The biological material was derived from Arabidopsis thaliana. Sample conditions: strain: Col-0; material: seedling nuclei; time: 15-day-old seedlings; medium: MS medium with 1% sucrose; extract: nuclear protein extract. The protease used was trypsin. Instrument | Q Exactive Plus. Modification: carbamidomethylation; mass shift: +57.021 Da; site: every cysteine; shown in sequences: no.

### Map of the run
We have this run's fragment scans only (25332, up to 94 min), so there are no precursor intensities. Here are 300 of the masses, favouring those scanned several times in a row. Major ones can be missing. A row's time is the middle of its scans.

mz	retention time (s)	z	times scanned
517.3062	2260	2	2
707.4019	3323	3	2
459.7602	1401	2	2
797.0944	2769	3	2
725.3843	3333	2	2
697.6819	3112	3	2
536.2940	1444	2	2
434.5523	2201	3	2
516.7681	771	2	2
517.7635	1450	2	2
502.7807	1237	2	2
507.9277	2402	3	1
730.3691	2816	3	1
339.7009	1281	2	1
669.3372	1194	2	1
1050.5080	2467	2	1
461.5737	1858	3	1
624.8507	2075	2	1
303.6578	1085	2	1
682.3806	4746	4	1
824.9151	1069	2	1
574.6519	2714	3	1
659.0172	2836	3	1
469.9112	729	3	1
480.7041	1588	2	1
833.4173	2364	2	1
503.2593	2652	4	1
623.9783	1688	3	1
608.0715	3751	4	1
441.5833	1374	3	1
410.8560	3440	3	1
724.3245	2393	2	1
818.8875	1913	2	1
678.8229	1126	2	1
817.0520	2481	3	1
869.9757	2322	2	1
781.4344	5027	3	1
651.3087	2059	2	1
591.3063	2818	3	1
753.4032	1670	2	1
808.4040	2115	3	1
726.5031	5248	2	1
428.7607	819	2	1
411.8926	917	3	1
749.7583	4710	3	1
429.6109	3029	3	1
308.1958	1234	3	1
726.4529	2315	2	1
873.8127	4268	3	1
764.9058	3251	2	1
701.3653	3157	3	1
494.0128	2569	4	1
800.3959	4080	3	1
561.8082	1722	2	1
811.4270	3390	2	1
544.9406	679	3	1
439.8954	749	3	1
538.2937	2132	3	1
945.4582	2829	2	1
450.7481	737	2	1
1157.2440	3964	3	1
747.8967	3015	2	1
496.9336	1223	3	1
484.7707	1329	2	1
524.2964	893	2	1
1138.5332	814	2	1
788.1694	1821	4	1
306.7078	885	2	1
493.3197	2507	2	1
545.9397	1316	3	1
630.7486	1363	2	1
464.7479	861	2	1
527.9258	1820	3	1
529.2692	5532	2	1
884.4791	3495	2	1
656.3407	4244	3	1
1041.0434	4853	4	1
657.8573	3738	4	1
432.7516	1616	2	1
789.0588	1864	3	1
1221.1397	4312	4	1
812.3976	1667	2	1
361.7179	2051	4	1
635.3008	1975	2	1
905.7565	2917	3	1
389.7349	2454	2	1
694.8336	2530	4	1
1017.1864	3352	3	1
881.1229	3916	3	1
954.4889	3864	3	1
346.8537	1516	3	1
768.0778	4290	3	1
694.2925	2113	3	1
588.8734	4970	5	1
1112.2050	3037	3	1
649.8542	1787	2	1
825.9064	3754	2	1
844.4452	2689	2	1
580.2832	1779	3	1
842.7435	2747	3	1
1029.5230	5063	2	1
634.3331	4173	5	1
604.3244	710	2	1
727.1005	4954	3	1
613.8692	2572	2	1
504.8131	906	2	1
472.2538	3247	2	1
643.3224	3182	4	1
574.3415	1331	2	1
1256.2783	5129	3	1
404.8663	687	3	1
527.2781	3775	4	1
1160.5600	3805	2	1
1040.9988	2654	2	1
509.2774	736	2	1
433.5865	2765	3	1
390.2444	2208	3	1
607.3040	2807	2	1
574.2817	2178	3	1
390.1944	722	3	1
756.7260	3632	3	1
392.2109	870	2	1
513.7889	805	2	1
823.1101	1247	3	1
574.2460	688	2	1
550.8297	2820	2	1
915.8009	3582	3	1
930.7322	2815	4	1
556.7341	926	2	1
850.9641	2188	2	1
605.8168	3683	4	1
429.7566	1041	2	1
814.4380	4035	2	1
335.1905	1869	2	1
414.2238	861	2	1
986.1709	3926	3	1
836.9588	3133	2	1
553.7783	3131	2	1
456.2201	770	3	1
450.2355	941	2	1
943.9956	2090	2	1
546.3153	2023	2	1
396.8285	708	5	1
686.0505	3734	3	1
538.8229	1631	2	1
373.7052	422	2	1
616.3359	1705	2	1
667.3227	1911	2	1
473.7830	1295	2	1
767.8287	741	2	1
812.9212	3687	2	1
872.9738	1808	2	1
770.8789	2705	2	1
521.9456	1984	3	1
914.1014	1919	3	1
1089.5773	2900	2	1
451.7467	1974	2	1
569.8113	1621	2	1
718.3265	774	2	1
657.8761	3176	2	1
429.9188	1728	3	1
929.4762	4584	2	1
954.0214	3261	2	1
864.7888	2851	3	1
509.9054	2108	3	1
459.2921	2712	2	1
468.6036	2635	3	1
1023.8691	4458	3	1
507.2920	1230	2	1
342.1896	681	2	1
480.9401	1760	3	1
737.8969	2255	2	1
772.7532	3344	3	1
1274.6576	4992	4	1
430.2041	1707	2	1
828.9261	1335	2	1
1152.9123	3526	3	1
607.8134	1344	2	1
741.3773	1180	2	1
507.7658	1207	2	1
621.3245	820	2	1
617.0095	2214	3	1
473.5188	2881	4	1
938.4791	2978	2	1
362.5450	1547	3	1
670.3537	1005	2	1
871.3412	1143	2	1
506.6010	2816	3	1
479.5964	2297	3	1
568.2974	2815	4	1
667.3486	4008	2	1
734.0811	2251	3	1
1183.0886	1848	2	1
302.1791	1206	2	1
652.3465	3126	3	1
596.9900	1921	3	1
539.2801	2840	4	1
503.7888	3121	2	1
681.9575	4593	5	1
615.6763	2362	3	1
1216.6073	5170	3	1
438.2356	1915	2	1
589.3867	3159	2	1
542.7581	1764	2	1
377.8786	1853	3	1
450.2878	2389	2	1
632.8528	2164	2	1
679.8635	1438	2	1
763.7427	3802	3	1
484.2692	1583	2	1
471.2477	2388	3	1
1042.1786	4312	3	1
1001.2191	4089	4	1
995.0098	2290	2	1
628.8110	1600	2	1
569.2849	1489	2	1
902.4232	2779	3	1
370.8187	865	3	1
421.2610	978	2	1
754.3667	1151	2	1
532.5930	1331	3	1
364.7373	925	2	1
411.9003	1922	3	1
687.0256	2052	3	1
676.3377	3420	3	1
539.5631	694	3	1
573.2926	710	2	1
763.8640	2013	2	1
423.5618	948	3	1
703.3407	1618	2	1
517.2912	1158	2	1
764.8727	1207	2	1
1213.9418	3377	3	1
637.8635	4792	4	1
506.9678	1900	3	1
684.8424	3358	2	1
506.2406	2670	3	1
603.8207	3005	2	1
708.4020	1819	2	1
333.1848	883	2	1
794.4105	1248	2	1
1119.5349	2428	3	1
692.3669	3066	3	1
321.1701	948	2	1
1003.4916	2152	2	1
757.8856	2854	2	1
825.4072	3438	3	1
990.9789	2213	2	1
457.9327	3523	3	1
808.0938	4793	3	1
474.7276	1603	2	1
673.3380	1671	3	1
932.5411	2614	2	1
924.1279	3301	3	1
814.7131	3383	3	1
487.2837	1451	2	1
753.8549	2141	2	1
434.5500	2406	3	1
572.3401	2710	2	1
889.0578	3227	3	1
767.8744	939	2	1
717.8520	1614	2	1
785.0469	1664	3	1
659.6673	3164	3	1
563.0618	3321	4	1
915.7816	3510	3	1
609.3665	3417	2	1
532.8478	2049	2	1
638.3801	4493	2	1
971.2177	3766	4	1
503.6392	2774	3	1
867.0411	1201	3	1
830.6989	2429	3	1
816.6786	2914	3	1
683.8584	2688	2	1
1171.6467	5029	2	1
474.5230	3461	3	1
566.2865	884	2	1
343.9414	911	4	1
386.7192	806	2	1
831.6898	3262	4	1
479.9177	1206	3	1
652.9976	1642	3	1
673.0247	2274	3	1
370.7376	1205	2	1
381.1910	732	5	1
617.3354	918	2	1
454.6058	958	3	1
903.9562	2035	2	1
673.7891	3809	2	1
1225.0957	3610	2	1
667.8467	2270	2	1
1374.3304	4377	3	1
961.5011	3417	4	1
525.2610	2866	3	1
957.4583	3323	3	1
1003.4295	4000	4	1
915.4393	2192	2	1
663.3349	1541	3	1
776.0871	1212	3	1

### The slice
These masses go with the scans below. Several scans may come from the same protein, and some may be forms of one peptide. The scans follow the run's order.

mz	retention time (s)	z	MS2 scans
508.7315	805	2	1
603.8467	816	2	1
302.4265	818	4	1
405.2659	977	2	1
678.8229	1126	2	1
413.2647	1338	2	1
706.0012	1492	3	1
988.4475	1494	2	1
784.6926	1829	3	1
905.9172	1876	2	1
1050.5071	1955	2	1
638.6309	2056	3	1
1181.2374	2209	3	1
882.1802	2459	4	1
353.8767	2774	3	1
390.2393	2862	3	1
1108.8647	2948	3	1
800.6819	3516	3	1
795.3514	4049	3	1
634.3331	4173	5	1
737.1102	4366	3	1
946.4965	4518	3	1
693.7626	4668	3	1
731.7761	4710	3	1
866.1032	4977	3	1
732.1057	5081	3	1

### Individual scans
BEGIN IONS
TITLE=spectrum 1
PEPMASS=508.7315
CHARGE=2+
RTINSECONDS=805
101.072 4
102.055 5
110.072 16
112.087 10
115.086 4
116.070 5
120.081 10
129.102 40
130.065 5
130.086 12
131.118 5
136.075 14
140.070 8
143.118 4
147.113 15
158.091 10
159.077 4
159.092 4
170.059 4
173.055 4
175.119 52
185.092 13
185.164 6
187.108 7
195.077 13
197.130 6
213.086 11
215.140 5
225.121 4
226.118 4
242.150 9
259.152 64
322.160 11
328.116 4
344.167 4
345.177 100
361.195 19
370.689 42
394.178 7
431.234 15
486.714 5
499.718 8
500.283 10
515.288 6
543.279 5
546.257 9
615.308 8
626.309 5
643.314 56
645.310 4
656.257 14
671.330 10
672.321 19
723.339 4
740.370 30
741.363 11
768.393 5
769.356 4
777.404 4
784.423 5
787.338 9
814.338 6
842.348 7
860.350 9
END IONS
Match: (-17.03)-QTDGDRWR
How sure: 0.98
From: Ribulose bisphosphate carboxylase/oxygenase activase, chloroplastic (RCA, P10896)
Labelled peaks: imm(Q) = 101.072, imm(R-NH3) = 112.087, y1-NH3 = 158.091, imm(W) = 159.092, y1 = 175.119, a2 = 185.092, b2-H2O = 195.077, b2 = 213.086, b3 = 328.116, y2-NH3 = 344.167, y5^2 = 345.177, y2 = 361.195, y6-NH3^2 = 394.178, parent-H2O^2 = 499.718, y4-NH3 = 615.308, b6 = 656.257, y5-H2O = 671.330, y5-NH3 = 672.321, y6-NH3 = 787.338, b7 = 842.348

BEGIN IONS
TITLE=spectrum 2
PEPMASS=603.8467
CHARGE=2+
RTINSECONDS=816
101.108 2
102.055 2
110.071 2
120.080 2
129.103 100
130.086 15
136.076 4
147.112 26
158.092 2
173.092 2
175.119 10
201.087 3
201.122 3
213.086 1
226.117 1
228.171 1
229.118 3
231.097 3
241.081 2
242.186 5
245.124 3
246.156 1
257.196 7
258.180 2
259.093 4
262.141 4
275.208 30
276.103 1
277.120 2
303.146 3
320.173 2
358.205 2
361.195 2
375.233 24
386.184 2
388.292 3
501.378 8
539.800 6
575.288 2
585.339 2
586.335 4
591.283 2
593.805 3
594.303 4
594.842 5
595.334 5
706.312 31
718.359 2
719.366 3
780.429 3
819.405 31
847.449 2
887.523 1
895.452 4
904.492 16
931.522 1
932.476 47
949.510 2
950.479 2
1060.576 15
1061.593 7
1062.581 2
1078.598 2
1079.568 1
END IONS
Match: YREAADLIKK
How sure: 0.99
From: Ribulose bisphosphate carboxylase/oxygenase activase, chloroplastic (RCA, P10896)
Labelled peaks: imm(K) = 101.108, imm(E) = 102.055, y1-H2O = 129.103, y1-NH3 = 130.086, imm(Y) = 136.076, y1 = 147.112, internal-EA-CO = 173.092, internal-EA = 201.087, internal-DL-CO = 201.122, internal-DL = 229.118, internal-IK = 242.186, y2-H2O = 257.196, y2-NH3 = 258.180, y2 = 275.208, b2-NH3 = 303.146, b2 = 320.173, y3 = 388.292, y4 = 501.378, b5 = 591.283, parent-H2O^2 = 594.842, parent-NH3^2 = 595.334, b6 = 706.312, b7 = 819.405, y8 = 887.523, a8 = 904.492, b8 = 932.476, b9 = 1060.576

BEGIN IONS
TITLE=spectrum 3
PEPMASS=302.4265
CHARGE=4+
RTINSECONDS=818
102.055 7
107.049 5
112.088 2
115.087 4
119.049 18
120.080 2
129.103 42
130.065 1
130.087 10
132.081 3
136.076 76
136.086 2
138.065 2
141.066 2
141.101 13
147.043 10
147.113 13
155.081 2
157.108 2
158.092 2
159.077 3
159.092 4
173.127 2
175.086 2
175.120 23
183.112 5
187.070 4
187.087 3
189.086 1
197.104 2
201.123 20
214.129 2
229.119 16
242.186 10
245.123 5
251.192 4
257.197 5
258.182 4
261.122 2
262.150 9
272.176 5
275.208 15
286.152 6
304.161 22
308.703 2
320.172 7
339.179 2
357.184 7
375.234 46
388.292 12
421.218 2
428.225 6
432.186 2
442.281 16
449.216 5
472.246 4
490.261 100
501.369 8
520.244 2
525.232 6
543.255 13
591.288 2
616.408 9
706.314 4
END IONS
The same neutral mass as scan 2, at another charge and at about the same time. The peaks in common include that scan's b2, b5, b6, y1, y2, y3 and y4.
Match: YREAADLIKK
How sure: 0.99
From: Ribulose bisphosphate carboxylase/oxygenase activase, chloroplastic (RCA, P10896)
Labelled peaks: imm(E) = 102.055, imm(R-NH3) = 112.088, y1-H2O = 129.103, y1-NH3 = 130.087, imm(Y) = 136.076, y1 = 147.113, y4^2 = 251.192, y2-H2O = 257.197, y2-NH3 = 258.182, y2 = 275.208, y5^2 = 308.703, b2 = 320.172, y3 = 388.292, a3 = 421.218, internal-REAA = 428.225, b3-NH3 = 432.186, b3 = 449.216, y4 = 501.369, b4 = 520.244, b5 = 591.288, y5 = 616.408, b6 = 706.314

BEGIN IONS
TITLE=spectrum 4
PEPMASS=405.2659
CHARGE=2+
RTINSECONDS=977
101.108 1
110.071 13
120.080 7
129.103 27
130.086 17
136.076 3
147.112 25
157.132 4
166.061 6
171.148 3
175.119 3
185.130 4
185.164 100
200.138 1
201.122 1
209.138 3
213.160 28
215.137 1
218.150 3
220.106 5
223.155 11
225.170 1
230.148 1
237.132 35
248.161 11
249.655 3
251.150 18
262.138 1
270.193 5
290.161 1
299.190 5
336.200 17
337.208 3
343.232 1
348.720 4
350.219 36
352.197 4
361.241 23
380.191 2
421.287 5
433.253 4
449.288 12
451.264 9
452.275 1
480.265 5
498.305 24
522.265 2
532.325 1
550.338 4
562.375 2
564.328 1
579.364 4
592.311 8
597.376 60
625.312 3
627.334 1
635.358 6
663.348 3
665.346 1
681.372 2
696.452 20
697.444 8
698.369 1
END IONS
Match: LVVHITK
How sure: 0.99
From: Ribulose bisphosphate carboxylase/oxygenase activase, chloroplastic (RCA, P10896)
Labelled peaks: imm(K) = 101.108, imm(H) = 110.071, y1-H2O = 129.103, y1-NH3 = 130.086, y1 = 147.112, a2 = 185.164, internal-VH-CO = 209.138, b2 = 213.160, internal-IT = 215.137, internal-HI-CO = 223.155, y2-H2O = 230.148, internal-VH = 237.132, y2 = 248.161, y4^2 = 249.655, internal-HI = 251.150, y5^2 = 299.190, y3-H2O = 343.232, y6^2 = 348.720, internal-VHI = 350.219, internal-HIT = 352.197, y3 = 361.241, b4 = 449.288, internal-VHIT = 451.264, y4 = 498.305, b5 = 562.375, y5-H2O = 579.364, y5 = 597.376, y6 = 696.452

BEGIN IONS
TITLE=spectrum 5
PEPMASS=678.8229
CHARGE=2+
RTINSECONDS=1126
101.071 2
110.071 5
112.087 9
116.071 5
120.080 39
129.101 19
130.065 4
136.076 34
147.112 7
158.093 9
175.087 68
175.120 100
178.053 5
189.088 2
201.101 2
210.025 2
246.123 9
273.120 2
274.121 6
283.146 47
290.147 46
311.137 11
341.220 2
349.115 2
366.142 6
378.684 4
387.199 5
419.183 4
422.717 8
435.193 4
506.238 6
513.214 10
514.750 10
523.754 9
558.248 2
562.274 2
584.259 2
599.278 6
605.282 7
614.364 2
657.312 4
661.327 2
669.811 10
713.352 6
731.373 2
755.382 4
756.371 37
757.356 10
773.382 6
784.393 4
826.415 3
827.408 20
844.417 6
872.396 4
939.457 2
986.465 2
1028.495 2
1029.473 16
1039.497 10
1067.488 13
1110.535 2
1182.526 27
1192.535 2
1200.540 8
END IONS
Match: FYW(+15.99)APTREDR
How sure: 0.90
From: Ribulose bisphosphate carboxylase/oxygenase activase, chloroplastic (RCA, P10896)
Labelled peaks: imm(R-NH3) = 112.087, imm(F) = 120.080, imm(Y) = 136.076, y1-NH3 = 158.093, y1 = 175.120, internal-W(+15.99)A-CO = 246.123, y2-NH3 = 273.120, internal-W(+15.99)A = 274.121, a2 = 283.146, y2 = 290.147, b2 = 311.137, internal-YW(+15.99) = 366.142, y6-NH3^2 = 378.684, y6^2 = 387.199, y3 = 419.183, y7^2 = 422.717, b3 = 513.214, y8-H2O^2 = 514.750, y8^2 = 523.754, b4 = 584.259, internal-PTRED = 599.278, y9^2 = 605.282, parent-H2O^2 = 669.811, y6-H2O = 755.382, y6-NH3 = 756.371, y6 = 773.382, y7-H2O = 826.415, y7-NH3 = 827.408, y7 = 844.417, y8-H2O = 1028.495, y8-NH3 = 1029.473, a8 = 1039.497, b8 = 1067.488, b9 = 1182.526, y9-NH3 = 1192.535

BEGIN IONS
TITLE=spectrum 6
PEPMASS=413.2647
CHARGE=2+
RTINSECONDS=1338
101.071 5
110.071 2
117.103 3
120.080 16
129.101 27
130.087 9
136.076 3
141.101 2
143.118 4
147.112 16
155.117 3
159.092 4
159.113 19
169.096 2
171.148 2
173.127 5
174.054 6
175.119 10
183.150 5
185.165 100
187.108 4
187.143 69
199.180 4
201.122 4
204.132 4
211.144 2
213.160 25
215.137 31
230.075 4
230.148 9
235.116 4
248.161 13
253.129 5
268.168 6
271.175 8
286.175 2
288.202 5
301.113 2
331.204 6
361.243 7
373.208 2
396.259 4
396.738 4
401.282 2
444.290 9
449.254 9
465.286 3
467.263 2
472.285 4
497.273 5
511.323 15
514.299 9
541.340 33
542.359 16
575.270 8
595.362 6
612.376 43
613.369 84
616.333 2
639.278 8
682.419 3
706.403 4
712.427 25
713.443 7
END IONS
Relative to scan 4, the neutral mass is about 16.00 Da heavier. Shared peaks include that scan's b2, y1, y2 and y3. Moved by the same mass: that scan's b4 to 465.286, y4 to 514.299, y5 to 613.369.
Match: LVVH(+15.99)ITK
How sure: 0.90
From: Ribulose bisphosphate carboxylase/oxygenase activase, chloroplastic (RCA, P10896)
Labelled peaks: imm(H) = 110.071, y1-H2O = 129.101, y1-NH3 = 130.087, y1 = 147.112, a2 = 185.165, internal-IT-CO = 187.143, b2 = 213.160, internal-IT = 215.137, y2-H2O = 230.148, y2 = 248.161, internal-VH(+15.99) = 253.129, b6-H2O^2 = 331.204, y3 = 361.243, b4 = 465.286, internal-VH(+15.99)IT = 467.263, y4-NH3 = 497.273, y4 = 514.299, y5-H2O = 595.362, y5 = 613.369, y6 = 712.427

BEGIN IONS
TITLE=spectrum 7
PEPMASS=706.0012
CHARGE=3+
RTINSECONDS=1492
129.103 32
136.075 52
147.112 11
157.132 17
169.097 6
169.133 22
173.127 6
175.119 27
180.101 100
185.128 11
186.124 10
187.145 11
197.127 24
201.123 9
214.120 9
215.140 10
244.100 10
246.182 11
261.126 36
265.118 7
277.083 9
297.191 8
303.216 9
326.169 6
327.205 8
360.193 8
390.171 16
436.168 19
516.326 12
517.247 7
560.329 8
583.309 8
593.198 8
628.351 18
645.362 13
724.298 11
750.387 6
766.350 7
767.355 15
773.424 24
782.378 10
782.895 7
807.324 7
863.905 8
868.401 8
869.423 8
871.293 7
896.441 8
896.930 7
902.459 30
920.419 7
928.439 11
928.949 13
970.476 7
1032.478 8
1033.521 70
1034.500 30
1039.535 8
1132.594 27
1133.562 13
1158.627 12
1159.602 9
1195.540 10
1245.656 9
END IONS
Match: LM(+15.99)EYGNM(+15.99)LVMEQENVKR
How sure: 0.99
From: Ribulose bisphosphate carboxylase/oxygenase activase, chloroplastic (RCA, P10896)
Labelled peaks: imm(Y) = 136.075, y1 = 175.119, b2-CH4SO = 197.127, b2 = 261.126, y2 = 303.216, b3-CH4SO = 326.169, internal-M(+15.99)LV = 360.193, b3 = 390.171, y4 = 516.326, y5-NH3 = 628.351, y5 = 645.362, b6 = 724.298, y13-CH4SO^2 = 750.387, y6 = 773.424, y13^2 = 782.378, y14^2 = 863.905, y15-CH4SO^2 = 896.441, y7 = 902.459, b8-CH4SO = 920.419, y15^2 = 928.439, y15^2 iso1 = 928.949, y8 = 1033.521, y9 = 1132.594, y10 = 1245.656

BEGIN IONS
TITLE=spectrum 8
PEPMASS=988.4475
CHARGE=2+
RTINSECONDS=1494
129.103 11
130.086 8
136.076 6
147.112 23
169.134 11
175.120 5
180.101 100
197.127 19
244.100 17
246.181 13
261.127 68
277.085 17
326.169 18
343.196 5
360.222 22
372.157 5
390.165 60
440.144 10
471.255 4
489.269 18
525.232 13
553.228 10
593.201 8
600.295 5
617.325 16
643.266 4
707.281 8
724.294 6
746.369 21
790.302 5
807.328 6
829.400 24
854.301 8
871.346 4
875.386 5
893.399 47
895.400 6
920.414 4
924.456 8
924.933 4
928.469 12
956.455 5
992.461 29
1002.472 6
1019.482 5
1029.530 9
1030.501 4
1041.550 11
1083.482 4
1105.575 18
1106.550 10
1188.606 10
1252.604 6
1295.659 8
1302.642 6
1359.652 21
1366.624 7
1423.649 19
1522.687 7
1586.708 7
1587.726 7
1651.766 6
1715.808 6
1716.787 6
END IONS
Match: LM(+15.99)EYGNM(+31.99)LVMEQENVK
How sure: 0.50
Next best: LM(+15.99)EYGNMLVM(+31.99)EQENVK 0.40
The site of the modification is ambiguous.
From: Ribulose bisphosphate carboxylase/oxygenase activase, chloroplastic (RCA, P10896)
Labelled peaks for the leading candidate: y1-H2O = 129.103, y1-NH3 = 130.086, imm(Y) = 136.076, y1 = 147.112, b2-CH4SO = 197.127, y2 = 246.181, b2 = 261.127, b3-CH4SO = 326.169, y3-NH3 = 343.196, y3 = 360.222, b3-H2O = 372.157, b3 = 390.165, internal-M(+15.99)EY = 440.144, y4-H2O = 471.255, y4 = 489.269, a4 = 525.232, b4 = 553.228, y5-NH3 = 600.295, y5 = 617.325, b6-NH3 = 707.281, b6 = 724.294, y6 = 746.369, y10 = 1252.604, y11 = 1366.624, y12 = 1423.649, y13 = 1586.708

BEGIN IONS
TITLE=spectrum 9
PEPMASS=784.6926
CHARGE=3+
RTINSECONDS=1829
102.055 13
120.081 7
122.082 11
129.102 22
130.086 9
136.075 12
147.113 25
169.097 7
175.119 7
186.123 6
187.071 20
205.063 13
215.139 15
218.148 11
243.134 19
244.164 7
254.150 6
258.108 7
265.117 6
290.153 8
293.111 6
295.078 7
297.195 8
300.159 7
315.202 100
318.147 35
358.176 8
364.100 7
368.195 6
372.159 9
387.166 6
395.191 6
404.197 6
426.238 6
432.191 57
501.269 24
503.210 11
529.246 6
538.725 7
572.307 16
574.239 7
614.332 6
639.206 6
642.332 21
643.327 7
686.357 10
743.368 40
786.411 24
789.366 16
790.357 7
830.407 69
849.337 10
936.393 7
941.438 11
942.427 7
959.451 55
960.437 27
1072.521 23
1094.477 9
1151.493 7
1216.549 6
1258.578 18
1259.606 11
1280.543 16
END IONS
Match: M(+15.99)GINPIMM(+31.99)SAGELESGNAGEPAK
How sure: 0.75
Next best: M(+15.99)GINPIM(+31.99)MSAGELESGNAGEPAK 0.15
The site of the modification is ambiguous.
From: Ribulose bisphosphate carboxylase/oxygenase activase, chloroplastic (RCA, P10896)
Labelled peaks for the leading candidate: imm(E) = 102.055, y1-H2O = 129.102, y1-NH3 = 130.086, y1 = 147.113, internal-PA = 169.097, internal-GE = 187.071, b2 = 205.063, internal-EL-CO = 215.139, y2 = 218.148, internal-EL = 243.134, b3-CH4SO = 254.150, internal-AGE = 258.108, a3 = 290.153, internal-MM(+31.99) = 295.078, y3-H2O = 297.195, internal-GEL = 300.159, y3 = 315.202, b3 = 318.147, b4-CH4SO = 368.195, a4 = 404.197, y4-H2O = 426.238, b4 = 432.191, y5 = 501.269, b5 = 529.246, y6 = 572.307, a6 = 614.332, b6 = 642.332, y7 = 686.357, y8 = 743.368, y16^2 = 790.357, y9 = 830.407, b8 = 936.393, y10-H2O = 941.438, y10-NH3 = 942.427, y10 = 959.451, y11 = 1072.521, b10 = 1094.477, b11 = 1151.493, y13 = 1258.578, b12 = 1280.543

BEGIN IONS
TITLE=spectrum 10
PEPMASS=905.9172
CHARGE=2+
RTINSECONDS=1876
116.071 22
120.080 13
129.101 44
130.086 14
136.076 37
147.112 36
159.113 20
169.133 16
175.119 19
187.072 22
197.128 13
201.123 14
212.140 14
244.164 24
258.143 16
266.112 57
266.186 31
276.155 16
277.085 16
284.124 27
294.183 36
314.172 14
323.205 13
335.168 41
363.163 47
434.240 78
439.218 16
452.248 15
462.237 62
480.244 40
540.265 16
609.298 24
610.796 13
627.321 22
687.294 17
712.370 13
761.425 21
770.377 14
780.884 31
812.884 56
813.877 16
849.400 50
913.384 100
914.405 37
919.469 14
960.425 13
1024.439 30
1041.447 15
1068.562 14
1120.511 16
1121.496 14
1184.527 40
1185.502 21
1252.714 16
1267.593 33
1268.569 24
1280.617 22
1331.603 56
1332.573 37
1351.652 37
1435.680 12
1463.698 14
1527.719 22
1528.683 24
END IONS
Match: EGPPVFE(+14.02)QPEM(+15.99)TYEK
How sure: 0.90
From: Ribulose bisphosphate carboxylase/oxygenase activase, chloroplastic (RCA, P10896)
Labelled peaks: imm(F) = 120.080, y1-H2O = 129.101, y1-NH3 = 130.086, imm(Y) = 136.076, y1 = 147.112, internal-PV-CO = 169.133, b2 = 187.072, internal-PV = 197.128, y2-H2O = 258.143, b3-H2O = 266.112, y2 = 276.155, internal-EM(+15.99) = 277.085, b3 = 284.124, internal-PPV = 294.183, b4-H2O = 363.163, y3 = 439.218, a5 = 452.248, b5-H2O = 462.237, b5 = 480.244, y4 = 540.265, b6-H2O = 609.298, b6 = 627.321, y5 = 687.294, internal-PPVFE(+14.02)Q = 712.370, b7 = 770.377, y13-CH4SO^2 = 780.884, y13^2 = 812.884, y7-CH4SO = 849.400, y7 = 913.384, y8-NH3 = 1024.439, y8 = 1041.447, y9-CH4SO = 1120.511, y9 = 1184.527, y10 = 1331.603, y12-CH4SO = 1463.698, y12 = 1527.719

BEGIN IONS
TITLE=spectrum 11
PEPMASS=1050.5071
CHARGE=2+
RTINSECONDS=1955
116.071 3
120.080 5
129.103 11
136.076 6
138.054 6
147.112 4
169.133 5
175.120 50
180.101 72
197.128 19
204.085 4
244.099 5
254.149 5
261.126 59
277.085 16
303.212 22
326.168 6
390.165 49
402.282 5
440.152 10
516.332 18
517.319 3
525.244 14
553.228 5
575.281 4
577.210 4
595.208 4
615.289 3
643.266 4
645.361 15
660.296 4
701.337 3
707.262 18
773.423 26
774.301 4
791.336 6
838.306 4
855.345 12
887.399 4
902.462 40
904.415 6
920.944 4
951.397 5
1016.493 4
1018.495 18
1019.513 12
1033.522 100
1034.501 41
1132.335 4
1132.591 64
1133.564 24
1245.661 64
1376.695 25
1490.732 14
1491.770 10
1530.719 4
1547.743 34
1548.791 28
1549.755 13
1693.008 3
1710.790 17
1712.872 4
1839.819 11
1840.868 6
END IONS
Relative to scan 7, the neutral mass is about 15.98 Da lighter. Recurring here: that scan's y2, y4, y5, y6, y7, y8, y9 and y10.
Match: LM(+15.99)EYGNMLVMEQENVKR
How sure: 0.99
From: Ribulose bisphosphate carboxylase/oxygenase activase, chloroplastic (RCA, P10896)
Labelled peaks: imm(Y) = 136.076, y1 = 175.120, b2-CH4SO = 197.128, b2 = 261.126, internal-M(+15.99)E = 277.085, y2 = 303.212, b3-CH4SO = 326.168, b3 = 390.165, y3 = 402.282, y4 = 516.332, b4 = 553.228, y5 = 645.361, b6-CH4SO = 660.296, b6-NH3 = 707.262, y6 = 773.423, b7-CH4SO = 791.336, b7-NH3 = 838.306, b7 = 855.345, y7 = 902.462, b8-CH4SO = 904.415, b8-NH3 = 951.397, y8-NH3 = 1016.493, parent-CH4SO^2 = 1018.495, y8 = 1033.522, y9 = 1132.591, y10 = 1245.661, y11 = 1376.695, y12 = 1490.732, y13-NH3 = 1530.719, y13 = 1547.743

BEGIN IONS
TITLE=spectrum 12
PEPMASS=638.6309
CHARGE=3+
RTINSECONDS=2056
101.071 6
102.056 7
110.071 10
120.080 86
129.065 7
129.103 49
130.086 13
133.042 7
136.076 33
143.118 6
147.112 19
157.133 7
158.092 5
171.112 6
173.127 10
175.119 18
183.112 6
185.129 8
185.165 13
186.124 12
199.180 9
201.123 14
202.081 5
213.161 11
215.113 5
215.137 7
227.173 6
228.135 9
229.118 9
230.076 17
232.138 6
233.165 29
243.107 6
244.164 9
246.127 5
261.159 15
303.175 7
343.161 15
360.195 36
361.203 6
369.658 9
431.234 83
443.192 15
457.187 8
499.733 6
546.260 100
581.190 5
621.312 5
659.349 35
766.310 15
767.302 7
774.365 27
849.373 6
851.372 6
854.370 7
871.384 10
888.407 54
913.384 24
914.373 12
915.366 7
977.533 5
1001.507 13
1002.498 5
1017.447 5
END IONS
Match: GKM(+15.99)CCLFINDLDAGAGR
How sure: 0.99
From: Ribulose bisphosphate carboxylase/oxygenase activase, chloroplastic (RCA, P10896)
Labelled peaks: internal-AG-CO = 101.071, imm(F) = 120.080, internal-AG = 129.065, imm(C(cam)) = 133.042, y1-NH3 = 158.092, y1 = 175.119, b2 = 186.124, internal-DL-CO = 201.123, internal-ND-CO = 202.081, y2-NH3 = 215.113, internal-IN = 228.135, internal-DL = 229.118, internal-ND = 230.076, y2 = 232.138, internal-LF-CO = 233.165, internal-LF = 261.159, y3 = 303.175, internal-IND = 343.161, y4 = 360.195, y5 = 431.234, b7^2 = 457.187, y6 = 546.260, y7 = 659.349, b6 = 766.310, y8 = 774.365, b7-CH4SO = 849.373, y9-NH3 = 871.384, y9 = 888.407, b7 = 913.384, y10 = 1001.507

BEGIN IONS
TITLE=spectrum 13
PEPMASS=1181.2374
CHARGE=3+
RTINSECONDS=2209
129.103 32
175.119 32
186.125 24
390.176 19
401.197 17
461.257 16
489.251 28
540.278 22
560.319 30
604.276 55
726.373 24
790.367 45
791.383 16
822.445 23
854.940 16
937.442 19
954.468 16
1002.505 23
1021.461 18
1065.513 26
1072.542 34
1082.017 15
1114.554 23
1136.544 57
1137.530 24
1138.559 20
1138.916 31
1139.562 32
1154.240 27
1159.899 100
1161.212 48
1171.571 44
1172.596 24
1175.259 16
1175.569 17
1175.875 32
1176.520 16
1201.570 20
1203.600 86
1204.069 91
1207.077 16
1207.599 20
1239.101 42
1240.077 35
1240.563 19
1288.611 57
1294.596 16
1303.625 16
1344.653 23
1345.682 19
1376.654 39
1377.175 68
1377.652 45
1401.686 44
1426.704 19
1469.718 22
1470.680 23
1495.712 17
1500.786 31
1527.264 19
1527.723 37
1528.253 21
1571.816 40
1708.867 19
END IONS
Match: GKGM(+15.99)VDSVFQAPM(+15.99)GTGTHHAVLSSYEYVSQGLR
How sure: 0.99
From: Ribulose bisphosphate carboxylase/oxygenase activase, chloroplastic (RCA, P10896)
Labelled peaks: y1 = 175.119, b2 = 186.125, b4 = 390.176, a5 = 461.257, b5 = 489.251, b6-CH4SO = 540.278, y5 = 560.319, b6 = 604.276, b8 = 790.367, y7 = 822.445, y15^2 = 854.940, b9 = 937.442, y18^2 = 1002.505, b20^2 = 1021.461, b10 = 1065.513, y20-H2O^2 = 1072.542, y9 = 1114.554, b11 = 1136.544, parent-CH4SO^3 = 1159.899, parent-NH3^3 = 1175.569, y10 = 1201.570, y22^2 = 1203.600, y23^2 = 1239.101, y11 = 1288.611, y24-NH3^2 = 1294.596, y25^2 = 1376.654, y12 = 1401.686, y27^2 = 1469.718, y13 = 1500.786, y14 = 1571.816, y15 = 1708.867

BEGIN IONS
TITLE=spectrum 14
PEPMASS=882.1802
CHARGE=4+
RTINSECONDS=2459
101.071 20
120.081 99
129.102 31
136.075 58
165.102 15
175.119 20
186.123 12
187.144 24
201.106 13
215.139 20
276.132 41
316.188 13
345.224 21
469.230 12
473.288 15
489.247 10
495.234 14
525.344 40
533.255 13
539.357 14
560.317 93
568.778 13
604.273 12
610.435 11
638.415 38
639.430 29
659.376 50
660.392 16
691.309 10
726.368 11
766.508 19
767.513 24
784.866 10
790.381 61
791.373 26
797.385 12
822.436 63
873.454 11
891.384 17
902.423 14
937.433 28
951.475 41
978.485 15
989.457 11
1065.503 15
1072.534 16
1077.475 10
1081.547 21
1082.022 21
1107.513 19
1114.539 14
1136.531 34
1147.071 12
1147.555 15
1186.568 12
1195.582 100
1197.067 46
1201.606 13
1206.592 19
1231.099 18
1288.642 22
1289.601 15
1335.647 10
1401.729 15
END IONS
Against scan 13, this peptide measures about 16.00 Da lighter. Shared peaks include that scan's b8, b9, b10, b11, y1, y5, y7 and y9. Shifted by that mass, divided by the ion's charge: that scan's y22^2 to 1195.582, y23^2 to 1231.099.
Match: GKGM(+15.99)VDSVFQAPMGTGTHHAVLSSYEYVSQGLR
How sure: 0.99
From: Ribulose bisphosphate carboxylase/oxygenase activase, chloroplastic (RCA, P10896)
Labelled peaks: imm(Q) = 101.071, imm(F) = 120.081, imm(Y) = 136.075, y1 = 175.119, b2 = 186.123, internal-FQ = 276.132, y3 = 345.224, b9^2 = 469.230, y4 = 473.288, b5 = 489.247, b10^2 = 533.255, y5 = 560.317, b11^2 = 568.778, b6 = 604.273, y6 = 659.376, b7 = 691.309, b8 = 790.381, y22^3 = 797.385, y7 = 822.436, b9 = 937.433, y8 = 951.475, b28^3 = 989.457, b10 = 1065.503, y20-H2O^2 = 1072.534, y20^2 = 1081.547, y9 = 1114.539, b11 = 1136.531, y21^2 = 1147.071, y22-H2O^2 = 1186.568, y22^2 = 1195.582, y10 = 1201.606, b24^2 = 1206.592, y23^2 = 1231.099, y11 = 1288.642

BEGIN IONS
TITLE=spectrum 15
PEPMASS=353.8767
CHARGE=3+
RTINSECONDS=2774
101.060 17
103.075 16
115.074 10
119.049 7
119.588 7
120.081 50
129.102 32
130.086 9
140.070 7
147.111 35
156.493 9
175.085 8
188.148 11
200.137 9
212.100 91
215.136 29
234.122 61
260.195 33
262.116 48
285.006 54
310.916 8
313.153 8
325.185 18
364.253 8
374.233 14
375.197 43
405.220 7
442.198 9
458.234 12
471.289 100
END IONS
Match: NFLTLPNIK
How sure: 0.99
From: Ribulose bisphosphate carboxylase/oxygenase activase, chloroplastic (RCA, P10896)
Labelled peaks: imm(F) = 120.081, y1-H2O = 129.102, y1-NH3 = 130.086, y1 = 147.111, internal-PN = 212.100, internal-LT = 215.136, a2 = 234.122, y2 = 260.195, b2 = 262.116, internal-LPN = 325.185, y3 = 374.233, b3 = 375.197, b4-H2O = 458.234, y4 = 471.289

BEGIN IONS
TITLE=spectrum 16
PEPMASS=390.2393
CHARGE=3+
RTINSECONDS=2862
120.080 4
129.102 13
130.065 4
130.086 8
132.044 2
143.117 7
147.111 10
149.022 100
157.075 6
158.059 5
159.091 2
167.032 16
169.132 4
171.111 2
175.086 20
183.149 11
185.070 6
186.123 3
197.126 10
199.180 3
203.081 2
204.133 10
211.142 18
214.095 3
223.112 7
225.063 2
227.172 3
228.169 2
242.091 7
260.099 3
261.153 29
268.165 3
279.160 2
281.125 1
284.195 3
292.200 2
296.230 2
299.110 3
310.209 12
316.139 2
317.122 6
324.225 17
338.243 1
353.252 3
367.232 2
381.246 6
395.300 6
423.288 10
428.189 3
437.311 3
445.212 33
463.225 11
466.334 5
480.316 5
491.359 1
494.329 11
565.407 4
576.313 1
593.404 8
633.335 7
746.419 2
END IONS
Match: VPLILGIW(+15.99)GGK
How sure: 0.90
From: Ribulose bisphosphate carboxylase/oxygenase activase, chloroplastic (RCA, P10896)
Labelled peaks: y1-H2O = 129.102, y1-NH3 = 130.086, y1 = 147.111, imm(W) = 159.091, a2 = 169.132, y2-H2O = 186.123, b2 = 197.126, y2 = 204.133, y3 = 261.153, internal-ILG = 284.195, b3-H2O = 292.200, b3 = 310.209, internal-W(+15.99)GG = 317.122, internal-PLI = 324.225, a4 = 395.300, b4 = 423.288, internal-PLIL = 437.311, y4-H2O = 445.212, y4 = 463.225, internal-PLILG = 494.329, y5 = 576.313, b6 = 593.404, y6 = 633.335, y7 = 746.419

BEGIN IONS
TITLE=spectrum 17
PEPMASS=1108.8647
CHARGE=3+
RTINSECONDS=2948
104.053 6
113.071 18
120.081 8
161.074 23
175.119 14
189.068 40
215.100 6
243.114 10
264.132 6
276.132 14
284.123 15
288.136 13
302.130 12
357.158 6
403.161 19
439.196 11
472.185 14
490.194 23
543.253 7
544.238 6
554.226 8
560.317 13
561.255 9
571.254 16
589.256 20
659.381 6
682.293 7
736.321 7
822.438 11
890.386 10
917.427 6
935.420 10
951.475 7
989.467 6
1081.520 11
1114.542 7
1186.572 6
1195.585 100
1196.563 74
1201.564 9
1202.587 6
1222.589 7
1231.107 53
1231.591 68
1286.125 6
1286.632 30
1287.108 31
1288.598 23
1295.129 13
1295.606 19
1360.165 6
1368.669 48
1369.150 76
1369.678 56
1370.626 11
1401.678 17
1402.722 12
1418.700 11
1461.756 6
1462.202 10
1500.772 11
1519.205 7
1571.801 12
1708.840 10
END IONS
Relative to scan 14, this peptide measures about 201.12 Da lighter. Recurring here: that scan's y1, y5, y6, y7, y8, y9, y22^2 and y23^2. Shifted by that mass: that scan's b5 to 288.136 (b3 here), b6 to 403.161 (b4 here), b7 to 490.194 (b5 here), b8 to 589.256 (b6 here), b9 to 736.321 (b7 here).
Match: GMVDSVFQAPMGTGTHHAVLSSYEYVSQGLR
How sure: 0.99
From: Ribulose bisphosphate carboxylase/oxygenase activase, chloroplastic (RCA, P10896)
Labelled peaks: imm(M) = 104.053, imm(F) = 120.081, a2 = 161.074, y1 = 175.119, b2 = 189.068, internal-VD = 215.100, internal-FQ = 276.132, internal-VDS-H2O = 284.123, b3 = 288.136, internal-VDS = 302.130, internal-APMG = 357.158, b4 = 403.161, b5-H2O = 472.185, b5 = 490.194, y5 = 560.317, b6-H2O = 571.254, b6 = 589.256, y6 = 659.381, b7 = 736.321, y7 = 822.438, b9-H2O = 917.427, b9 = 935.420, y8 = 951.475, y20^2 = 1081.520, y9 = 1114.542, y22-H2O^2 = 1186.572, y22^2 = 1195.585, y10 = 1201.564, y23-NH3^2 = 1222.589, y23^2 = 1231.107, y24-H2O^2 = 1286.125, y24-NH3^2 = 1286.632, y11 = 1288.598, y24^2 = 1295.129, y25-NH3^2 = 1360.165, y25^2 = 1368.669, y12 = 1401.678, y13 = 1500.772, b29^2 = 1519.205, y14 = 1571.801, y15 = 1708.840

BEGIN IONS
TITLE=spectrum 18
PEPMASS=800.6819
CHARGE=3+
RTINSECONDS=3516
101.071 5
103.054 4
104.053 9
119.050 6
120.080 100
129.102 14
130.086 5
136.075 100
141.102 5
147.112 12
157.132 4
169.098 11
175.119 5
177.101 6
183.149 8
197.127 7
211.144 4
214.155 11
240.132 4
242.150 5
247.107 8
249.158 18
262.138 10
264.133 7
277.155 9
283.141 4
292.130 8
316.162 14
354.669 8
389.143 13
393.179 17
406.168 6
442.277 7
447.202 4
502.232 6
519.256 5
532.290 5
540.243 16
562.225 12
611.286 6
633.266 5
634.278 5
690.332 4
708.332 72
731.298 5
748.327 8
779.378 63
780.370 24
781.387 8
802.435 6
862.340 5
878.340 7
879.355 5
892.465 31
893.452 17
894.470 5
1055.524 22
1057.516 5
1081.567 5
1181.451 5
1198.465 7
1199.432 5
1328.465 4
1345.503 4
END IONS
Match: QYNLDNMM(+15.99)DGFYIAPAFMDK
How sure: 0.90
Next best: QYNLDNM(+15.99)MDGFYIAPAFMDK 0.10
The site of the modification is ambiguous.
From: Ribulose bisphosphate carboxylase/oxygenase activase, chloroplastic (RCA, P10896)
Labelled peaks for the leading candidate: a1 = 101.071, imm(M) = 104.053, imm(F) = 120.080, y1-H2O = 129.102, y1-NH3 = 130.086, imm(Y) = 136.075, internal-AP-CO = 141.102, y1 = 147.112, internal-AP = 169.098, internal-APA = 240.132, internal-YI-CO = 249.158, y2 = 262.138, a2 = 264.133, internal-YI = 277.155, b2 = 292.130, internal-PAF = 316.162, y6^2 = 354.669, b3-NH3 = 389.143, y3 = 393.179, b3 = 406.168, internal-PAFM = 447.202, b4-NH3 = 502.232, b4 = 519.256, y4 = 540.243, y5 = 611.286, b5 = 634.278, y6-H2O = 690.332, y6 = 708.332, b6-NH3 = 731.298, b6 = 748.327, y7 = 779.378, b7-NH3 = 862.340, b7 = 879.355, y8 = 892.465, y9 = 1055.524, b10 = 1198.465, b11-NH3 = 1328.465, b11 = 1345.503

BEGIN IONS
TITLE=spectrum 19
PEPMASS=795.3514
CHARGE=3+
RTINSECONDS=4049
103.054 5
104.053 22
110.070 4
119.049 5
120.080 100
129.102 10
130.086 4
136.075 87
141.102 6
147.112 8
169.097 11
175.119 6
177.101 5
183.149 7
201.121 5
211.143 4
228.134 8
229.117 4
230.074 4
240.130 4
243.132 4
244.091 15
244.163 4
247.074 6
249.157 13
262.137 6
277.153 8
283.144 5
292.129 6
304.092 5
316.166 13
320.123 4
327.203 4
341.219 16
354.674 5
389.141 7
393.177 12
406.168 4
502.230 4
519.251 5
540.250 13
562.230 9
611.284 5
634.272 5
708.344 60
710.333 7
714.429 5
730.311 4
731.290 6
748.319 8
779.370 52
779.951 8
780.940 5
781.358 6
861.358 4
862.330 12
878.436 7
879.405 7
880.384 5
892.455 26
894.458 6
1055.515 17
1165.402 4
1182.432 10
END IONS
Against scan 18, the neutral mass is about 15.99 Da lighter. Shared peaks include that scan's y3, y4, y5, y6, y6^2, y7, y8 and y9.
Match: QYNLDNMMDGFYIAPAFMDK
How sure: 0.99
From: Ribulose bisphosphate carboxylase/oxygenase activase, chloroplastic (RCA, P10896)
Labelled peaks: imm(M) = 104.053, imm(F) = 120.080, y1-H2O = 129.102, y1-NH3 = 130.086, imm(Y) = 136.075, internal-AP-CO = 141.102, y1 = 147.112, internal-AP = 169.097, internal-LD-CO = 201.121, internal-NL = 228.134, internal-LD = 229.117, internal-DN = 230.074, internal-APA = 240.130, internal-MD = 247.074, internal-YI-CO = 249.157, y2 = 262.137, internal-YI = 277.153, b2 = 292.129, internal-MDG = 304.092, internal-DGF = 320.123, y6^2 = 354.674, b3-NH3 = 389.141, y3 = 393.177, b3 = 406.168, b4-NH3 = 502.230, b4 = 519.251, y4 = 540.250, internal-PAFMD = 562.230, y5 = 611.284, b5 = 634.272, y6 = 708.344, b6-H2O = 730.311, b6-NH3 = 731.290, b6 = 748.319, y7 = 779.370, b7-H2O = 861.358, b7-NH3 = 862.330, y8 = 892.455, y9 = 1055.515, b10-NH3 = 1165.402, b10 = 1182.432

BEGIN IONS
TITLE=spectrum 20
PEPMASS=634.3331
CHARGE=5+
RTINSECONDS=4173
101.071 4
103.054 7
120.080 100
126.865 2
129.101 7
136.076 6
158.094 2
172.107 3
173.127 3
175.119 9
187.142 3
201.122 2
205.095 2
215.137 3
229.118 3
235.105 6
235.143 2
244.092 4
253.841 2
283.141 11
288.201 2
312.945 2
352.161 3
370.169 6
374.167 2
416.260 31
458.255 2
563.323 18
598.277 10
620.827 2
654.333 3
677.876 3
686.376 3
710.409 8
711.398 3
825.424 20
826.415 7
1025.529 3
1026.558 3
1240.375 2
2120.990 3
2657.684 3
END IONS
Match: TDKIKDEDIVTLVDQFPGQSIDFFGALR
How sure: 0.90
From: Ribulose bisphosphate carboxylase/oxygenase activase, chloroplastic (RCA, P10896)
Labelled peaks: imm(Q) = 101.071, imm(F) = 120.080, y1-NH3 = 158.094, internal-VT-CO = 173.127, y1 = 175.119, internal-TL-CO = 187.142, internal-VT = 201.122, internal-FG = 205.095, internal-TL = 215.137, internal-DI = 229.118, internal-DQ = 244.092, internal-PGQ = 283.141, y2 = 288.201, internal-FFG = 352.161, internal-PGQS = 370.169, y4 = 416.260, b4 = 458.255, y5 = 563.323, internal-PGQSID = 598.277, b11-H2O^2 = 620.827, y12^2 = 654.333, b12^2 = 686.376, y6 = 710.409, y7 = 825.424, y9 = 1025.529

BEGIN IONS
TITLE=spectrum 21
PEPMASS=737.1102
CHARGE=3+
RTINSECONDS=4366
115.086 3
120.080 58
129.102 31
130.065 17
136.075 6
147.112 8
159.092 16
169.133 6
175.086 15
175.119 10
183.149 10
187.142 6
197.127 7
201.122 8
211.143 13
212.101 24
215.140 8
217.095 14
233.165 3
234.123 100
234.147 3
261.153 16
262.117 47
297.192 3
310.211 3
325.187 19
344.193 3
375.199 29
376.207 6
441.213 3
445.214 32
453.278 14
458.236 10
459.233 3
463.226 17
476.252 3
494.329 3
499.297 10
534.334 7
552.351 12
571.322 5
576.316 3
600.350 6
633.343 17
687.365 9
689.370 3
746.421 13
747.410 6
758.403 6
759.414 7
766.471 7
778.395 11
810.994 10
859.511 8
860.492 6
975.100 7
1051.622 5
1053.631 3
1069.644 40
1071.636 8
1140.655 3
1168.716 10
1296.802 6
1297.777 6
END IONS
Against scan 16, this peptide measures about 1040.61 Da heavier. Recurring here: that scan's y1, y3, y4, y5, y6 and y7.
Match: NFLTLPNIKVPLILGIW(+15.99)GGK
How sure: 0.90
From: Ribulose bisphosphate carboxylase/oxygenase activase, chloroplastic (RCA, P10896)
Labelled peaks: imm(F) = 120.080, y1-H2O = 129.102, y1 = 147.112, imm(W) = 159.092, internal-VP-CO = 169.133, internal-LP-CO = 183.149, internal-LT-CO = 187.142, internal-VP = 197.127, internal-LP = 211.143, internal-PN = 212.101, internal-LT = 215.140, a2 = 234.123, y3 = 261.153, b2 = 262.117, internal-VPL = 310.211, internal-LPN = 325.187, b3 = 375.199, b4-H2O = 458.236, b4-NH3 = 459.233, y4 = 463.226, b4 = 476.252, internal-PNIKV = 552.351, b5-H2O = 571.322, y5 = 576.316, y6 = 633.343, y7 = 746.421, y15^2 = 810.994, y8 = 859.511, b17^2 = 975.100, y10 = 1069.644, b10 = 1140.655, y11 = 1168.716, y12 = 1296.802

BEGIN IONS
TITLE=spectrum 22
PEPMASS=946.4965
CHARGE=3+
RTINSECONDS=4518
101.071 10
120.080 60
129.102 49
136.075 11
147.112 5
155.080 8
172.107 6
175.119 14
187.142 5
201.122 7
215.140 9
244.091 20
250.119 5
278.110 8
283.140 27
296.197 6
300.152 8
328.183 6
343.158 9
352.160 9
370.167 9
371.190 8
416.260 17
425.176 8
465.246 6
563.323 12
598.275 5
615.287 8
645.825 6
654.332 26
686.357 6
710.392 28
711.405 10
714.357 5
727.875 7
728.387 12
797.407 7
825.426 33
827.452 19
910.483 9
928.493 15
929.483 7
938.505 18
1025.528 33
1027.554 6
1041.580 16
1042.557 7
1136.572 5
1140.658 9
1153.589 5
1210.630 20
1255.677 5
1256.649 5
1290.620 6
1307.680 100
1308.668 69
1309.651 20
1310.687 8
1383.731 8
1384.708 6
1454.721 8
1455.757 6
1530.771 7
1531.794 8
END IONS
Match: no peptide assigned

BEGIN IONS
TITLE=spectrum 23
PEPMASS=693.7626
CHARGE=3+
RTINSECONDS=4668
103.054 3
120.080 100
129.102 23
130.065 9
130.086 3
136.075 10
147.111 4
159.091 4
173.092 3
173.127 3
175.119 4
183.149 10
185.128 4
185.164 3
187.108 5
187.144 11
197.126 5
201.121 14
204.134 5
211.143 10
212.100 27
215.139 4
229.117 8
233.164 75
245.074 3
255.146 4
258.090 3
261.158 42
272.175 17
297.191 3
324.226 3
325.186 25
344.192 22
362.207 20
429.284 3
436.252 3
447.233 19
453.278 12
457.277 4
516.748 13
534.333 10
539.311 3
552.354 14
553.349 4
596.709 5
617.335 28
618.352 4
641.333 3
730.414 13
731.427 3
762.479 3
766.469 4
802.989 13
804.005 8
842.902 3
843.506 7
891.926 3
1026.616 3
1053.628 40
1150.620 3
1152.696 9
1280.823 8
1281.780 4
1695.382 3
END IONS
Match: FLTLPNIKVPLILGIWGGK
How sure: 0.99
From: Ribulose bisphosphate carboxylase/oxygenase activase, chloroplastic (RCA, P10896)
Labelled peaks: imm(F) = 120.080, y1-H2O = 129.102, y1-NH3 = 130.086, y1 = 147.111, imm(W) = 159.091, internal-LP-CO = 183.149, y2-NH3 = 187.108, internal-LT-CO = 187.144, internal-VP = 197.126, y2 = 204.134, internal-LP = 211.143, internal-PN = 212.100, internal-LT = 215.139, a2 = 233.164, b2 = 261.158, internal-PLI = 324.226, internal-LPN = 325.186, b3-H2O = 344.192, b3 = 362.207, y4 = 447.233, internal-PNIK = 453.278, b4-H2O = 457.277, b10-H2O^2 = 553.349, y6 = 617.335, y7 = 730.414, y15^2 = 802.989, y8 = 843.506, b9 = 1026.616, y10 = 1053.628, y11 = 1152.696, y12 = 1280.823

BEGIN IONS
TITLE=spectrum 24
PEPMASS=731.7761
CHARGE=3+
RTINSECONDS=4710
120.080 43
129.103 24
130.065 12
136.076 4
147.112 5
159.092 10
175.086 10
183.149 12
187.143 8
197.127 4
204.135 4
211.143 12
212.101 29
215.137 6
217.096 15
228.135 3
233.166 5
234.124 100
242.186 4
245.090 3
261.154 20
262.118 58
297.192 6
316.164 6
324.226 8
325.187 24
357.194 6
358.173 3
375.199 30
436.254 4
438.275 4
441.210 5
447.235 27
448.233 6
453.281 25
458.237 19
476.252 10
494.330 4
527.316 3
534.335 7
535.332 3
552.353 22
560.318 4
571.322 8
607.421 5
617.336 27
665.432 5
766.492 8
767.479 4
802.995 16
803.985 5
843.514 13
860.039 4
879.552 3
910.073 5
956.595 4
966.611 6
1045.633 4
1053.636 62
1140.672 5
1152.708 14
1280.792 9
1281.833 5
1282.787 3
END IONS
Relative to scan 21, this peptide measures about 16.00 Da lighter. Recurring here: scan 21's b2, b3, b4, b10, y1 and y3. Shifted by that mass: scan 21's y4 to 447.235, y5 to 560.318, y6 to 617.336, y8 to 843.514, y10 to 1053.636.
Match: NFLTLPNIKVPLILGIWGGK
How sure: 0.99
From: Ribulose bisphosphate carboxylase/oxygenase activase, chloroplastic (RCA, P10896)
Labelled peaks: imm(F) = 120.080, y1-H2O = 129.103, y1 = 147.112, imm(W) = 159.092, internal-LP-CO = 183.149, internal-LT-CO = 187.143, internal-VP = 197.127, y2 = 204.135, internal-LP = 211.143, internal-PN = 212.101, internal-LT = 215.137, internal-NI = 228.135, a2 = 234.124, internal-IK = 242.186, b2-NH3 = 245.090, y3 = 261.154, b2 = 262.118, internal-PLI = 324.226, internal-LPN = 325.187, b3-H2O = 357.194, b3-NH3 = 358.173, b3 = 375.199, y4 = 447.235, internal-PNIK = 453.281, b4-H2O = 458.237, b4 = 476.252, internal-PLILG = 494.330, y10^2 = 527.316, y5 = 560.318, b5-H2O = 571.322, y6 = 617.336, y15^2 = 802.995, y8 = 843.514, y17^2 = 910.073, y9 = 956.595, y18^2 = 966.611, y10 = 1053.636, b10 = 1140.672, y11 = 1152.708, y12 = 1280.792

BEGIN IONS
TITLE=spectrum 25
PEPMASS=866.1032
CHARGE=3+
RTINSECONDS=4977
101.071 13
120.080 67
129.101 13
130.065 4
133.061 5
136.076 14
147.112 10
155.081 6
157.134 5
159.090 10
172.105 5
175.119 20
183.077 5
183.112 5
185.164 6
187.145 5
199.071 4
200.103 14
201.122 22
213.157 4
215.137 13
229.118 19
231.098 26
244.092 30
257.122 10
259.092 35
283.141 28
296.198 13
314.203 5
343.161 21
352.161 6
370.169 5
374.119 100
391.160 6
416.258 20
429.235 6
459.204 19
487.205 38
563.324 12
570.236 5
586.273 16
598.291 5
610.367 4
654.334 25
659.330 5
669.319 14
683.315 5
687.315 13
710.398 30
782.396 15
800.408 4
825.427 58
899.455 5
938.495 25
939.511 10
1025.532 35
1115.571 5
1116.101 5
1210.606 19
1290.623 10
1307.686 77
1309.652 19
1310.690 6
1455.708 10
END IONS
Match: no reliable match

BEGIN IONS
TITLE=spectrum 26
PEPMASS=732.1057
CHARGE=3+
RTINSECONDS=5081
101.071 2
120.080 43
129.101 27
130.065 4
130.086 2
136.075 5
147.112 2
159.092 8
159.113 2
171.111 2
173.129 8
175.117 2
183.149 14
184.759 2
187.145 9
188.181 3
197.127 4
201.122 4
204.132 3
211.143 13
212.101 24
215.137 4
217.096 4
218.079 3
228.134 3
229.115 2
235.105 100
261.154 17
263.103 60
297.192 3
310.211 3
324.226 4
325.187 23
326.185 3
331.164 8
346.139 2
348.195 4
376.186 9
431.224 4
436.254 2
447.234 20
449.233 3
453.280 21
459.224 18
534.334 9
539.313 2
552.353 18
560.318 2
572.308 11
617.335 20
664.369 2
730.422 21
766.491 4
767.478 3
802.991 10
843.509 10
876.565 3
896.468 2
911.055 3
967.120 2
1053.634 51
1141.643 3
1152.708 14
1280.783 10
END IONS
Against scan 24, this peptide measures about 0.99 Da heavier. Recurring here: scan 24's y4, y5, y6, y8, y10, y11, y12 and y15^2. Shifted by that mass: scan 24's b2 to 263.103, b3 to 376.186, b10 to 1141.643.
Match: N(+0.98)FLTLPNIKVPLILGIWGGK
How sure: 0.98
From: Ribulose bisphosphate carboxylase/oxygenase activase, chloroplastic (RCA, P10896)
Labelled peaks: imm(F) = 120.080, y1-H2O = 129.101, y1-NH3 = 130.086, y1 = 147.112, imm(W) = 159.092, internal-LG = 171.111, internal-LP-CO = 183.149, internal-LT-CO = 187.145, internal-VP = 197.127, y2 = 204.132, internal-LP = 211.143, internal-PN = 212.101, internal-LT = 215.137, internal-NI = 228.134, a2 = 235.105, y3 = 261.154, b2 = 263.103, internal-VPL = 310.211, internal-PLI = 324.226, internal-LPN = 325.187, a3 = 348.195, b3 = 376.186, y4 = 447.234, internal-PNIK = 453.280, b4-H2O = 459.224, y5 = 560.318, b5-H2O = 572.308, y6 = 617.335, y7 = 730.422, y15^2 = 802.991, y8 = 843.509, b8-H2O = 896.468, y10 = 1053.634, b10 = 1141.643, y11 = 1152.708, y12 = 1280.783

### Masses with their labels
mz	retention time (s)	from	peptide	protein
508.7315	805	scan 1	(-17.03)-QTDGDRWR	RCA
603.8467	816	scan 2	YREAADLIKK	RCA
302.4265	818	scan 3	YREAADLIKK	RCA
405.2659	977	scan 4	LVVHITK	RCA
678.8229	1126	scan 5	FYW(+15.99)APTREDR	RCA
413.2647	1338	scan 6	LVVH(+15.99)ITK	RCA
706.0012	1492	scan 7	LM(+15.99)EYGNM(+15.99)LVMEQENVKR	RCA
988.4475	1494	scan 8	LM(+15.99)EYGNM(+31.99)LVMEQENVK (site uncertain)	RCA
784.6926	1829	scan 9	M(+15.99)GINPIMM(+31.99)SAGELESGNAGEPAK (site uncertain)	RCA
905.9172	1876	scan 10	EGPPVFE(+14.02)QPEM(+15.99)TYEK	RCA
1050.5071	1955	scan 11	LM(+15.99)EYGNMLVMEQENVKR	RCA
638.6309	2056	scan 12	GKM(+15.99)CCLFINDLDAGAGR	RCA
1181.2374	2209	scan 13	GKGM(+15.99)VDSVFQAPM(+15.99)GTGTHHAVLSSYEYVSQGLR	RCA
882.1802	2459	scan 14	GKGM(+15.99)VDSVFQAPMGTGTHHAVLSSYEYVSQGLR	RCA
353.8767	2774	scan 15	NFLTLPNIK	RCA
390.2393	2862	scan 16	VPLILGIW(+15.99)GGK	RCA
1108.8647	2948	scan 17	GMVDSVFQAPMGTGTHHAVLSSYEYVSQGLR	RCA
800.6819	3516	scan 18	QYNLDNMM(+15.99)DGFYIAPAFMDK (site uncertain)	RCA
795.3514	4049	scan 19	QYNLDNMMDGFYIAPAFMDK	RCA
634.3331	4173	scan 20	TDKIKDEDIVTLVDQFPGQSIDFFGALR	RCA
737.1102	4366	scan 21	NFLTLPNIKVPLILGIW(+15.99)GGK	RCA
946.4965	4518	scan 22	not assigned	-
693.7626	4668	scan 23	FLTLPNIKVPLILGIWGGK	RCA
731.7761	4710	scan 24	NFLTLPNIKVPLILGIWGGK	RCA
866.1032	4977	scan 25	not assigned	-
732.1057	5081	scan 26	N(+0.98)FLTLPNIKVPLILGIWGGK	RCA

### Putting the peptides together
- Scans 1, 2, 3, 4, 5, 6, 7, 8, 9, 10, 11, 12, 13, 14, 15, 16, 17, 18, 19, 20, 21, 23, 24 and 26: 17 peptides of Ribulose bisphosphate carboxylase/oxygenase activase, chloroplastic (RCA, P10896). These scans cover residues 65-72, 88-167, 182-204, 210-236, 303-312, 322-349 and 378-409 of its 474 residues.